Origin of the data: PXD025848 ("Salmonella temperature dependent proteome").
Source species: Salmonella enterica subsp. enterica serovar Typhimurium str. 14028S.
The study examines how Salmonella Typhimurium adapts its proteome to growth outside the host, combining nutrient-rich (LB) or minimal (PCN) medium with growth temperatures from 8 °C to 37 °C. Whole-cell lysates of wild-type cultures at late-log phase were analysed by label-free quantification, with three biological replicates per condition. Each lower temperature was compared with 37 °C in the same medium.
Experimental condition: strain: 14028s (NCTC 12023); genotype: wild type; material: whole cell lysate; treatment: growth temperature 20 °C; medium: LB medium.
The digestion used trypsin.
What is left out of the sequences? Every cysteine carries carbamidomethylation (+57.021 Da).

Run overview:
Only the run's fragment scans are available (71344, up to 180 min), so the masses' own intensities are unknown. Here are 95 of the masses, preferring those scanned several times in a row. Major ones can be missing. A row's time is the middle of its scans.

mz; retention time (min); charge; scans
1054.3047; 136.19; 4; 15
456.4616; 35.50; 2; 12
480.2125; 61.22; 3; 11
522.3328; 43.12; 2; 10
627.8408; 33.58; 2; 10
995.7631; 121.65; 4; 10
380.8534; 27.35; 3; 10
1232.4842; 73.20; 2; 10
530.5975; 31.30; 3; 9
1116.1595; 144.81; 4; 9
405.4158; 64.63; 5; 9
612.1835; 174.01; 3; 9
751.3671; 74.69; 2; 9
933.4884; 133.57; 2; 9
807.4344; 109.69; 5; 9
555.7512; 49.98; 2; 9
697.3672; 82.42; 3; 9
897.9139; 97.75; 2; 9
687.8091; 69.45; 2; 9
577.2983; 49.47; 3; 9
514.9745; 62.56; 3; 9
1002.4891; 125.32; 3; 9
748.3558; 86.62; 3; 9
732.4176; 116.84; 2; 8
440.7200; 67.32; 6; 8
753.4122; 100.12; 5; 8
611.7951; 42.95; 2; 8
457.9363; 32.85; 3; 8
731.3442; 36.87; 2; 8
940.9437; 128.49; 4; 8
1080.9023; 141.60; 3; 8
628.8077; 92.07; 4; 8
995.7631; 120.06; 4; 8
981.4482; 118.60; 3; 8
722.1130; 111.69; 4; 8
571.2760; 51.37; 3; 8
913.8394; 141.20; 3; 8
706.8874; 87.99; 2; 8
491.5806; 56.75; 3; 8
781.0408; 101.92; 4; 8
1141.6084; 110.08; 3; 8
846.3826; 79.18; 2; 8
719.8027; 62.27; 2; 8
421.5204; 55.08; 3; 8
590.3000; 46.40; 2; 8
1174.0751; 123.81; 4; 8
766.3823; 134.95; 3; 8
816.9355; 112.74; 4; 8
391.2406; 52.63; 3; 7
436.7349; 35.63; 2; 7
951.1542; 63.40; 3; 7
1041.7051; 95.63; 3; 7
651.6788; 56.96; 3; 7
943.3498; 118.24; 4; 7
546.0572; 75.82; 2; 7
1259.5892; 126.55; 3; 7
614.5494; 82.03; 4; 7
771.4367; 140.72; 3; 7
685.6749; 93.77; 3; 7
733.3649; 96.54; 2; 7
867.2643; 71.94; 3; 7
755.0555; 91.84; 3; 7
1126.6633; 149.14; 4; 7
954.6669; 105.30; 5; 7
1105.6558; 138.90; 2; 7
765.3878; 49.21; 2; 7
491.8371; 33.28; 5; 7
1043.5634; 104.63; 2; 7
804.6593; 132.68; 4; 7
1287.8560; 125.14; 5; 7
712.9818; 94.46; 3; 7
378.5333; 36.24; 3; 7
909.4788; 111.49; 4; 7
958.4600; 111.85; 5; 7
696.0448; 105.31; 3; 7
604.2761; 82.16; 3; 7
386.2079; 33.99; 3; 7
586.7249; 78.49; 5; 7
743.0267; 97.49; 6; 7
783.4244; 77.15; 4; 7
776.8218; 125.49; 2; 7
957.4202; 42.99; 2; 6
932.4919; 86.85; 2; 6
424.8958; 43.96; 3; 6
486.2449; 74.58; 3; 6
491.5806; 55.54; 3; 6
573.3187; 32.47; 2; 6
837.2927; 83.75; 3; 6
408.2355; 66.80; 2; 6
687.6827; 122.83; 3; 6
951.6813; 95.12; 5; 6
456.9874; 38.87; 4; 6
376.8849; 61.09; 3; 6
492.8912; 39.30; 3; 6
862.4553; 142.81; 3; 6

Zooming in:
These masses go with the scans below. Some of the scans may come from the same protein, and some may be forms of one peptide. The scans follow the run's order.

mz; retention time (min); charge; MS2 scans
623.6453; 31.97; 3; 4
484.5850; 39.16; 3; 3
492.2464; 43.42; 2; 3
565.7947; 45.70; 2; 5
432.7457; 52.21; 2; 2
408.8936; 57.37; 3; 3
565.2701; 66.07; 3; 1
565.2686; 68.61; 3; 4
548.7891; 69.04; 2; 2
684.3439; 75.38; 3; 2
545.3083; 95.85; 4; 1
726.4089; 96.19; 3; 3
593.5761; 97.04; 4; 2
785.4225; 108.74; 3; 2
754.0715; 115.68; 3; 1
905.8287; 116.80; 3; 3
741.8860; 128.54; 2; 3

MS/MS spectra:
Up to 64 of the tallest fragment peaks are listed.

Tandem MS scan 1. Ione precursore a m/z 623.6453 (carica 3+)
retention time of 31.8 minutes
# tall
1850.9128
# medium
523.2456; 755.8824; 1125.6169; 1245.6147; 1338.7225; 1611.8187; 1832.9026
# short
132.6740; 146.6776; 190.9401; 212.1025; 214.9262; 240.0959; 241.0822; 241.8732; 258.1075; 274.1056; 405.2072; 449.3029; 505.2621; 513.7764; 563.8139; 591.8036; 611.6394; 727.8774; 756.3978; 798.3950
Interpretation: QETGDNVVIRQSHGGSGK 0.90
Protein: Sulfate-binding protein (sbp, P02906)
Matched peaks:
- 1611.82: y16+
- 1338.72: y13+
- 755.88: y15++
- 1125.62: y11+
- 405.21: y5+
- 513.78: y10++
- 505.26: y10-NH3++
- 258.11: b2+
- 241.08: b2-NH3+
- 274.11: internal-TGD
- 240.10: b2-H2O+

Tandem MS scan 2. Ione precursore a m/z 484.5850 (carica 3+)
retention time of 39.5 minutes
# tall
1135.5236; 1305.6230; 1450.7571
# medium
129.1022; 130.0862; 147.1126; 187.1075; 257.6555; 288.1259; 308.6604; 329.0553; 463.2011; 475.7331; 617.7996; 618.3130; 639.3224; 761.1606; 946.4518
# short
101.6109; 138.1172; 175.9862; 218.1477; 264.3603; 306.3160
Interpretation: NFYRPRDADVAK 0.80
Protein: Sulfate-binding protein (sbp, P02906), if the peptide is right
Matched peaks:
- 1135.52: b9+
- 1305.62: b11+
- 129.10: y1-H2O+
- 130.09: y1-NH3+
- 147.11: y1+
- 618.31: y6+
- 617.80: b10++
- 218.15: y2+

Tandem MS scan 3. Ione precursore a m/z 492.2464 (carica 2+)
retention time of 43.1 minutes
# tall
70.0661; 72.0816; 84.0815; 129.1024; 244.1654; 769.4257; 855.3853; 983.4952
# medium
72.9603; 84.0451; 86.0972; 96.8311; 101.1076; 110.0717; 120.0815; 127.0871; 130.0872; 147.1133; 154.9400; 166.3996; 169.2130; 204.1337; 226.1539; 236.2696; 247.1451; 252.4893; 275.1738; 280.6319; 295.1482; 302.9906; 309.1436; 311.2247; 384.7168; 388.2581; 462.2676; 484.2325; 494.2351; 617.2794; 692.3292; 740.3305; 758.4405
Interpretation: KYDDAFPK 0.99
Protein: Sulfate-binding protein (sbp, P02906)
Matched peaks:
- 84.08: imm(K-NH3)
- 129.10: y1-H2O+
- 244.17: y2+
- 70.07: imm(P)
- 855.39: y7+
- 147.11: y1+
- 740.33: b6+
- 692.33: y6+
- 120.08: imm(F)
- 462.27: y4+
- 226.15: y2-H2O+
- 101.11: a1+
- 130.09: y1-NH3+
Likely co-fragmented peptide: GVHEGHVAAEVIAGK/3 at m/z 491.93, with y2+ 204.13, y3+ 275.17, y4+ 388.26, b6+ 617.28, y8+ 758.44

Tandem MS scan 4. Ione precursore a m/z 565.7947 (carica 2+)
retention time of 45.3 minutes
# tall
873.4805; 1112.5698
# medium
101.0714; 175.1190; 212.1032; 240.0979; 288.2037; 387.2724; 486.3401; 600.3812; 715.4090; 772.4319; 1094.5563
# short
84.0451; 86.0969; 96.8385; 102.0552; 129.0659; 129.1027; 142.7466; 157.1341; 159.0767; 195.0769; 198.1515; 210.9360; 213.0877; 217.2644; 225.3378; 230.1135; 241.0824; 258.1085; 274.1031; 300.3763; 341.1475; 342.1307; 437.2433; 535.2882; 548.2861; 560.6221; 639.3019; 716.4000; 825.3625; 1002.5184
Against scan 1, this peptide measures about 738.34 Da lighter. Recurring here: that scan's b2+. Shifted by that mass: that scan's y11+ to 387.27 (y3+ here), y13+ to 600.38 (y5+ here), y16+ to 873.48 (y8+ here).
Interpretation: QETGDNVVIR 0.99
Protein: Sulfate-binding protein (sbp, P02906)
Matched peaks:
- 873.48: y8+
- 772.43: y7+
- 600.38: y5+
- 387.27: y3+
- 175.12: y1+
- 715.41: y6+
- 288.20: y2+
- 240.10: b2-H2O+
- 486.34: y4+
- 101.07: a1+
- 230.11: a2+
- 86.10: imm(L/I)
- 342.13: b3-NH3+
- 84.05: imm(E-H2O)
- 241.08: b2-NH3+
- 258.11: b2+
- 341.15: b3-H2O+
- 1002.52: y9+
- 437.24: y8++
- 102.06: imm(E)
- 274.10: internal-TGD
- 159.08: internal-TG

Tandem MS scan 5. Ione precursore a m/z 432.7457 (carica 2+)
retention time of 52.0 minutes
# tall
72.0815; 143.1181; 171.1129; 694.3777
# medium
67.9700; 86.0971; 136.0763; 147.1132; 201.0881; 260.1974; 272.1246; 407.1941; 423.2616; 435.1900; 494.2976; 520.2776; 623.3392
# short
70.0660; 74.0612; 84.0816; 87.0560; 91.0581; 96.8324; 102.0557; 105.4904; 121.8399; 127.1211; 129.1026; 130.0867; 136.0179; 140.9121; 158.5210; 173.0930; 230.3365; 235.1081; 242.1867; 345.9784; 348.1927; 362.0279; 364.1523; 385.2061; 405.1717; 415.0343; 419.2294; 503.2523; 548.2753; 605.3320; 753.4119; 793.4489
Interpretation: AVAEAYLK 0.99
Protein: Sulfate-binding protein (sbp, P02906)
Matched peaks:
- 143.12: a2+
- 694.38: y6+
- 72.08: imm(V)
- 171.11: b2+
- 494.30: y4+
- 623.34: y5+
- 272.12: internal-AEA
- 260.20: y2+
- 435.19: internal-AEAY
- 201.09: internal-AE
- 423.26: y3+
- 147.11: y1+
- 86.10: imm(L/I)
- 136.08: imm(Y)
- 84.08: imm(K-NH3)
- 129.10: y1-H2O+
- 235.11: internal-AY
- 364.15: internal-EAY
- 130.09: y1-NH3+
- 793.45: y7+
- 173.09: internal-AE-CO
- 605.33: y5-H2O+
- 348.19: internal-AYL
- 102.06: imm(E)
- 242.19: y2-H2O+

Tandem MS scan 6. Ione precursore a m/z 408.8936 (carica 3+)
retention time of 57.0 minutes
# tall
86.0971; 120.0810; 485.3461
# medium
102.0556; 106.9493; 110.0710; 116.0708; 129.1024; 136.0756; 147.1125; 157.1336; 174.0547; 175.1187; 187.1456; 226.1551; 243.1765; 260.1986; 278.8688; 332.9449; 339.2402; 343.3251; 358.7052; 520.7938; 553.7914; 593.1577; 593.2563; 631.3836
Interpretation: KYDDAFPKLK 0.90
Protein: Sulfate-binding protein (sbp, P02906)
Matched peaks:
- 120.08: imm(F)
- 485.35: y4+
- 86.10: imm(L/I)
- 129.10: y1-H2O+
- 593.26: b5+
- 226.16: internal-PK
- 243.18: y4++
- 260.20: y2+
- 136.08: imm(Y)
- 339.24: internal-PKL
- 147.11: y1+

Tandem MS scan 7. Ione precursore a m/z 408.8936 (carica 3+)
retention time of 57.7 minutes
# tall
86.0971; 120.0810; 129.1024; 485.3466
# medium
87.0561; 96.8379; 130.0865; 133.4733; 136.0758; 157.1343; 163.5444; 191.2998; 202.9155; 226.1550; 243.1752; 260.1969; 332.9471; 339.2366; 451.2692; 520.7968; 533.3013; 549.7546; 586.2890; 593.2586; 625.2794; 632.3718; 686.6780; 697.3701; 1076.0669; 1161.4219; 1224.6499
Same precursor as scan 6. Shared peaks include that scan's b5+, y2+, y4+ and y4++.
Interpretation: KYDDAFPKLK 0.90
Protein: Sulfate-binding protein (sbp, P02906)
Matched peaks:
- 120.08: imm(F)
- 485.35: y4+
- 86.10: imm(L/I)
- 129.10: y1-H2O+
- 593.26: b5+
- 226.16: internal-PK
- 136.08: imm(Y)
- 260.20: y2+
- 243.18: y4++
- 339.24: internal-PKL
- 130.09: y1-NH3+

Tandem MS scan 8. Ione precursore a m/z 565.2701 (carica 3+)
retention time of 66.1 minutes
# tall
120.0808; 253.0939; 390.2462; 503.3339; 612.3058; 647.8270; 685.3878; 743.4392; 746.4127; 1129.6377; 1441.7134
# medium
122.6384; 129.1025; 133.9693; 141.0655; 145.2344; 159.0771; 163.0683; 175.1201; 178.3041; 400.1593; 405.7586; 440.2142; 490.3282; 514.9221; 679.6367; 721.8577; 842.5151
Interpretation: DHFAN[Deamidated]GGTFDQISKR 0.90
Protein: Sulfate-binding protein (sbp, P02906)
Matched peaks:
- 1441.71: y13+
- 253.09: b2+
- 120.08: imm(F)
- 746.41: y6+
- 503.33: y4+
- 390.25: y3+
- 612.31: y11++
- 647.83: y12++
- 400.16: b3+
- 175.12: y1+
- 159.08: internal-GT
- 141.07: internal-GT-H2O

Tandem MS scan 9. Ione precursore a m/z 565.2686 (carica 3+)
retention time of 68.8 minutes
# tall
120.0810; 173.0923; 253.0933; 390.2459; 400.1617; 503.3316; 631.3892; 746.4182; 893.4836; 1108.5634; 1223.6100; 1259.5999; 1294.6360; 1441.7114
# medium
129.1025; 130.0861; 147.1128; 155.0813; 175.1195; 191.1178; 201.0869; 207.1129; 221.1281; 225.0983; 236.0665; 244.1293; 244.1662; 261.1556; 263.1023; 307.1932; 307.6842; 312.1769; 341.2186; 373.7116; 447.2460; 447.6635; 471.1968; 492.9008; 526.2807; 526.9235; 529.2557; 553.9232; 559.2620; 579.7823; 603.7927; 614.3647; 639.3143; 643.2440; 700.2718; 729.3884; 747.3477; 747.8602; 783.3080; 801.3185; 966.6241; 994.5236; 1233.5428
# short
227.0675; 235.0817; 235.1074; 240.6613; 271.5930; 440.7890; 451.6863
Same precursor as scan 8, but 3 min later. The peaks in common include scan 8's b2+, b3+, y1+, y3+, y4+, y6+ and y13+.
Interpretation: DHFAN[Deamidated]GGTFDQISKR 0.95
Protein: Sulfate-binding protein (sbp, P02906)
Matched peaks:
- 1223.61: y11+
- 253.09: b2+
- 120.08: imm(F)
- 1294.64: y12+
- 1108.56: y10+
- 390.25: y3+
- 400.16: b3+
- 746.42: y6+
- 631.39: y5+
- 1441.71: y13+
- 893.48: y7+
- 503.33: y4+
- 175.12: y1+
- 783.31: b8-H2O+
- 801.32: b8+
- 614.36: y5-NH3+
- 307.68: y5-NH3++
- 447.25: y7++
- 307.19: y5-H2O++
- 225.10: a2+
- 471.20: b4+
- 559.26: precursor-H2O+++
- 700.27: b7+
- 263.10: internal-FD
- 603.79: y11-NH3++
- 643.24: b6+
- 994.52: y8+
- 526.28: y9++
- 729.39: y6-NH3+
- 639.31: y12-NH3++
- 526.92: y14+++
- 373.71: y6++
- 235.08: b2-H2O+
- 235.11: internal-FD-CO

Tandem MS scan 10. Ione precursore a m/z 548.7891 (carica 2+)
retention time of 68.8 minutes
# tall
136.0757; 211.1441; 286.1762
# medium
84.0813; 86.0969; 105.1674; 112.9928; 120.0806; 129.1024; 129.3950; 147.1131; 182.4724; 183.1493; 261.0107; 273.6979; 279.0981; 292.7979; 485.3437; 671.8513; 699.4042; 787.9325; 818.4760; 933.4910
Interpretation: YDDAFPKLK 0.85
Protein: Sulfate-binding protein (sbp, P02906)
Matched peaks:
- 136.08: imm(Y)
- 485.34: y4+
- 129.10: y1-H2O+
- 933.49: y8+
- 86.10: imm(L/I)
- 818.48: y7+
- 279.10: b2+
- 147.11: y1+
- 120.08: imm(F)
- 84.08: imm(K-NH3)

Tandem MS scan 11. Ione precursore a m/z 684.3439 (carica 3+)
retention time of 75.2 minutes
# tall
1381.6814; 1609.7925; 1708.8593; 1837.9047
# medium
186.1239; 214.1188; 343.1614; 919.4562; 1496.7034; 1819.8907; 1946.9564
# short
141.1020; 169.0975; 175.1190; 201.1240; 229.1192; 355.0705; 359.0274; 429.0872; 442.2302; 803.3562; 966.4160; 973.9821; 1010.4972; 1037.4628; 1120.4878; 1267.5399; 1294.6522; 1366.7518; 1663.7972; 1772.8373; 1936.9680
Interpretation: NVEVLDSGARGSTNTFVER 0.99
Protein: Sulfate-binding protein (sbp, P02906)
Matched peaks:
- 1837.90: y17+
- 1609.79: y15+
- 1708.86: y16+
- 1381.68: y13+
- 1496.70: y14+
- 186.12: a2+
- 1819.89: y17-H2O+
- 214.12: b2+
- 919.46: y17++
- 343.16: b3+
- 1936.97: y18+
- 1294.65: y12+
- 175.12: y1+
- 229.12: internal-VE
- 1010.50: y9+
- 201.12: internal-VE-CO
- 442.23: b4+

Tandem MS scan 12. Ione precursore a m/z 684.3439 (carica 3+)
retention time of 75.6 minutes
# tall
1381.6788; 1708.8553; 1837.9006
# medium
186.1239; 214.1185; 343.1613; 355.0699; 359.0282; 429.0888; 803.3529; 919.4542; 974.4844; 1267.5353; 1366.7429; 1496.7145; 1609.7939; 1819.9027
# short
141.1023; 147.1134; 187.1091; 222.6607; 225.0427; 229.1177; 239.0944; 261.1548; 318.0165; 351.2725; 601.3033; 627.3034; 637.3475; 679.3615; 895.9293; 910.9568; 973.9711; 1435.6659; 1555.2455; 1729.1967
The same precursor as scan 11 and at about the same time. Recurring here: scan 11's b2+, b3+, y13+, y14+, y15+, y16+, y17+ and y17++.
Interpretation: NVEVLDSGARGSTNTFVER 0.90
Protein: Sulfate-binding protein (sbp, P02906)
Matched peaks:
- 1837.90: y17+
- 1708.86: y16+
- 1381.68: y13+
- 1609.79: y15+
- 186.12: a2+
- 1496.71: y14+
- 1819.90: y17-H2O+
- 214.12: b2+
- 919.45: y17++
- 343.16: b3+
- 229.12: internal-VE

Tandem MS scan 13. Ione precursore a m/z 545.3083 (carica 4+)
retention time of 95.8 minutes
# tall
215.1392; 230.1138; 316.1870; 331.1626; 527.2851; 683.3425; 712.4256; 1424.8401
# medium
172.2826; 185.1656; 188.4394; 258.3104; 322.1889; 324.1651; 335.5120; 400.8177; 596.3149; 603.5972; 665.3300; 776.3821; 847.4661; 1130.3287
Interpretation: RLPDNSAPYTSTIVFLVRK at M+1 0.60
Protein: Sulfate-binding protein (sbp, P02906), if the peptide is right
Matched peaks:
- 683.34: b6+
- 712.43: y12++
- 596.31: b5+
- 665.33: b6-H2O+

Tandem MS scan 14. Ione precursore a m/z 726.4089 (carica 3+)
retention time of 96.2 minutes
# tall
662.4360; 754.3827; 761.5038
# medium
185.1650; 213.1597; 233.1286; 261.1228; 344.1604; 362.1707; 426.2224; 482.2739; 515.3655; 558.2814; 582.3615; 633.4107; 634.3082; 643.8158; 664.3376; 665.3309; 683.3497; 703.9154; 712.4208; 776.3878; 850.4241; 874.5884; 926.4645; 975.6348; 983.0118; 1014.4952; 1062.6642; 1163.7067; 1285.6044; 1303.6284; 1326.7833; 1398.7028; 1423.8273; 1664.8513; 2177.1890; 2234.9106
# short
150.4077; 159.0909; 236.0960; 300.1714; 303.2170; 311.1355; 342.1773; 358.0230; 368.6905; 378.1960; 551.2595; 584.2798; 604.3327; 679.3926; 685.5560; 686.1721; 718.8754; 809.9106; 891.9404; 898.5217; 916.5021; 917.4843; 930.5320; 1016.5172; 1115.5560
Interpretation: RLPDNSAPYTSTIVFLVRK 0.99
Protein: Sulfate-binding protein (sbp, P02906)
Matched peaks:
- 754.38: b7+
- 761.50: y6+
- 662.44: y5+
- 1062.66: y9+
- 1163.71: y10+
- 874.59: y7+
- 1014.50: b9+
- 975.63: y8+
- 1423.83: y12+
- 1398.70: b13-H2O+
- 683.35: b6+
- 712.42: y12++
- 233.13: b4-NH3++
- 426.22: b8++
- 665.33: b6-H2O+
- 1285.60: b12-H2O+
- 1303.63: b12+
- 213.16: internal-IV
- 362.17: internal-PYT
- 558.28: b10++
- 515.37: y4+
- 482.27: b4+
- 1326.78: y11+
- 703.92: y12-NH3++
- 344.16: internal-PYT-H2O
- 643.82: b12-NH3++
- 261.12: internal-PY
- 185.17: internal-IV-CO
- 582.36: y10++
- 1115.56: b10+
- 303.22: y2+
- 342.18: b6++
- 604.33: y16+++
- 368.69: b7-H2O++

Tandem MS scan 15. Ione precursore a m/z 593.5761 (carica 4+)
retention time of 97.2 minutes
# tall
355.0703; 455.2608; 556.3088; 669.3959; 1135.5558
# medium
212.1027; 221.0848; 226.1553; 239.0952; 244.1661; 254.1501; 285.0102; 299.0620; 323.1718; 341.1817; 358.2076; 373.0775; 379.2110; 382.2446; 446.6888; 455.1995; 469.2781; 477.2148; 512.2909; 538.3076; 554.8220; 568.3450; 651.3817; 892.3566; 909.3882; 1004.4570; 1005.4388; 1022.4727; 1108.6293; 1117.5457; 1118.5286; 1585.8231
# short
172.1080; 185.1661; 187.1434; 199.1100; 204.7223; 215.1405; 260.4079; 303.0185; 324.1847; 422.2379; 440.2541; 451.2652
Interpretation: QIHDWNDLIKPGVSVITPNPK 0.99
Protein: Sulfate-binding protein (sbp, P02906)
Matched peaks:
- 455.26: y4+
- 556.31: y5+
- 669.40: y6+
- 1135.56: b9+
- 244.17: y2+
- 1585.82: b14-H2O+
- 1022.47: b8+
- 469.28: y9-NH3++
- 1118.53: b9-NH3+
- 892.36: b7-NH3+
- 1117.55: b9-H2O+
- 909.39: b7+
- 226.16: y2-H2O+
- 1108.63: y11+
- 254.15: internal-PGV
- 358.21: y3+
- 341.18: y3-NH3+
- 1005.44: b8-NH3+
- 455.20: b7++
- 212.10: internal-PN
- 1004.46: b8-H2O+
- 446.69: b7-NH3++
- 554.82: y11++
- 382.24: internal-KPGV
- 477.21: b4-NH3+
- 651.38: y6-H2O+
- 379.21: b3+
- 538.31: y5-H2O+
- 215.14: internal-IT
- 187.14: internal-IT-CO
- 440.25: internal-PGVSV
- 199.11: internal-TP

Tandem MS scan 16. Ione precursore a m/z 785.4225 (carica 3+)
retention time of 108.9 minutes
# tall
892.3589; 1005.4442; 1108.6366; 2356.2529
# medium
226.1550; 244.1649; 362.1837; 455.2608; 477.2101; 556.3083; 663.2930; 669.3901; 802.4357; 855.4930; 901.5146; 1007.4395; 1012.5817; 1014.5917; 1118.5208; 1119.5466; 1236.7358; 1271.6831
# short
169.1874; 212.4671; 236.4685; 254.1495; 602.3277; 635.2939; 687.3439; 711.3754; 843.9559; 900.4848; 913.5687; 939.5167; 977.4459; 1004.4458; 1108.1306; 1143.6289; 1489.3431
Compared with scan 15, the neutral mass is about 17.03 Da lighter. Shared peaks include scan 15's y2+, y4+, y5+, y6+ and y11+. Shifted by that mass: scan 15's b3+ to 362.18, b7+ to 892.36, b8+ to 1005.44, b9+ to 1118.52.
Interpretation: [Gln->pyro-Glu]-QIHDWNDLIKPGVSVITPNPK 0.99
Protein: Sulfate-binding protein (sbp, P02906)
Matched peaks:
- 1108.64: y11+
- 1005.44: b8+
- 892.36: b7+
- 1118.52: b9+
- 455.26: y4+
- 1236.74: y12+
- 855.49: y8+
- 669.39: y6+
- 477.21: b4+
- 244.16: y2+
- 663.29: b5+
- 226.16: y2-H2O+
- 556.31: y5+
- 362.18: b3+
- 977.45: a8+
- 635.29: a5+
- 939.52: y17++
- 254.15: internal-PGV

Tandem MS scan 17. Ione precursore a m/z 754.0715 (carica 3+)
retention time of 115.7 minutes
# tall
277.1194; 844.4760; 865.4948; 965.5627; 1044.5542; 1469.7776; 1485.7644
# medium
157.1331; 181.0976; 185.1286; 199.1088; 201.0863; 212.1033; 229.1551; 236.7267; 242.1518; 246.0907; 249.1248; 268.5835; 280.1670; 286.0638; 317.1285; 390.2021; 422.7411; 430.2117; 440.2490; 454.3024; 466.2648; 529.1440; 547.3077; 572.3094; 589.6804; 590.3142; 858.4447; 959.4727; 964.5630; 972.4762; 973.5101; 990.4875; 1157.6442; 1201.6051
Interpretation: FEIVTPSESILAEPTVSVVDK 0.90
Protein: Sulfate-binding protein (sbp, P02906)
Matched peaks:
- 844.48: y8+
- 1469.78: y14-NH3+
- 1044.55: y10+
- 277.12: b2+
- 1157.64: y11+
- 973.51: y9+
- 422.74: y8++
- 572.31: b5-H2O+
- 249.12: a2+
- 547.31: y5+
- 990.49: b9+
- 972.48: b9-H2O+
- 390.20: b3+
- 201.09: internal-AE
- 181.10: internal-TP-H2O
- 590.31: b5+
- 185.13: internal-LA
- 199.11: internal-TP
- 157.13: internal-LA-CO

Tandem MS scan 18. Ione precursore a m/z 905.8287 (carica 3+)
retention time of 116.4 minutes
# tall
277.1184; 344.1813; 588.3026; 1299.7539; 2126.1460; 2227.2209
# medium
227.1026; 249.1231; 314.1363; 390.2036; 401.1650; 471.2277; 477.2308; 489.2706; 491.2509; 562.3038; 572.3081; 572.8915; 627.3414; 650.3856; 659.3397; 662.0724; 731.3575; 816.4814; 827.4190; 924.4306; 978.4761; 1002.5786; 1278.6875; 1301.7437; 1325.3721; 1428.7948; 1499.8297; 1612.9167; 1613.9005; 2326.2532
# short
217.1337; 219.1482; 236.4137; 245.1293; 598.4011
Relative to scan 17, the neutral mass is about 455.27 Da heavier. Shared peaks include that scan's b2+ and b3+. Shifted by that mass, divided by the ion's charge: that scan's y5+ to 1002.58 (y9+ here), y8+ to 1299.75 (y12+ here), y8++ to 650.39 (y12++ here), y9+ to 1428.79 (y13+ here), y10+ to 1499.83 (y14+ here).
Interpretation: FEIVTPSESILAEPTVSVVDKVVEK 0.90
Protein: Sulfate-binding protein (sbp, P02906)
Matched peaks:
- 2126.15: y20+
- 1299.75: y12+
- 277.12: b2+
- 2227.22: y21+
- 1499.83: y14+
- 390.20: b3+
- 249.12: a2+
- 1428.79: y13+
- 1612.92: y15+
- 2326.25: y22+
- 650.39: y12++
- 1002.58: y9+
- 227.10: internal-EP
- 401.17: internal-PSES
- 816.48: y7+
- 314.14: internal-PSE
- 489.27: b4+
- 572.31: b5-H2O+

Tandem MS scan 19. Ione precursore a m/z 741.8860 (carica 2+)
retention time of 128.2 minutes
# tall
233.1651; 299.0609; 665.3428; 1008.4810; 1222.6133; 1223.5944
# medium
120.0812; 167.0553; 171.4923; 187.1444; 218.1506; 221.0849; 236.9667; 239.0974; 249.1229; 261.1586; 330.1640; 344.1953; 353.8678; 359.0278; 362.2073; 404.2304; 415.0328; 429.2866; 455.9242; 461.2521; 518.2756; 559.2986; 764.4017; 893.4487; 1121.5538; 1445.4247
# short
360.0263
Interpretation: LFTIDEVFGGWAK 0.99
Protein: Sulfate-binding protein (sbp, P02906)
Matched peaks:
- 1008.48: y9+
- 233.17: a2+
- 1222.61: y11+
- 665.34: y6+
- 893.45: y8+
- 261.16: b2+
- 1121.55: y10+
- 120.08: imm(F)
- 764.40: y7+
- 362.21: b3+
- 518.28: y5+
- 344.20: b3-H2O+
- 461.25: y4+
- 330.16: internal-TID
- 249.12: internal-FT
- 404.23: y3+
- 218.15: y2+

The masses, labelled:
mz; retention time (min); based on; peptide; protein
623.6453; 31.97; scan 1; QETGDNVVIRQSHGGSGK; sbp
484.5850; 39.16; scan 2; NFYRPRDADVAK (uncertain); sbp, if the peptide is right
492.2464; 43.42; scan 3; KYDDAFPK; sbp
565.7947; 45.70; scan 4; QETGDNVVIR; sbp
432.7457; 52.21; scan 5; AVAEAYLK; sbp
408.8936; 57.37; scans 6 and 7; KYDDAFPKLK; sbp
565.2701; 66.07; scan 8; DHFAN[Deamidated]GGTFDQISKR; sbp
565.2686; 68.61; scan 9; DHFAN[Deamidated]GGTFDQISKR; sbp
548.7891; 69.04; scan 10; YDDAFPKLK; sbp
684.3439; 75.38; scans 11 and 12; NVEVLDSGARGSTNTFVER; sbp
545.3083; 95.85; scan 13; RLPDNSAPYTSTIVFLVRK at M+1 (uncertain); sbp, if the peptide is right
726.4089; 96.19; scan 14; RLPDNSAPYTSTIVFLVRK; sbp
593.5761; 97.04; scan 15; QIHDWNDLIKPGVSVITPNPK; sbp
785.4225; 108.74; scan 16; [Gln->pyro-Glu]-QIHDWNDLIKPGVSVITPNPK; sbp
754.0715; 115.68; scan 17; FEIVTPSESILAEPTVSVVDK; sbp
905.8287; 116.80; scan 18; FEIVTPSESILAEPTVSVVDKVVEK; sbp
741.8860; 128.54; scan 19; LFTIDEVFGGWAK; sbp

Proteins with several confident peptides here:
- Scans 1, 3, 4, 5, 6, 7, 8, 9, 10, 11, 12, 14, 15, 16, 17, 18 and 19: 13 peptides of Sulfate-binding protein (sbp, P02906). These scans cover residues 49-66, 104-122, 127-147, 184-202, 227-251, 256-263, 289-311 and 315-329 of its 329 residues. Scans 2 and 13 may belong here too.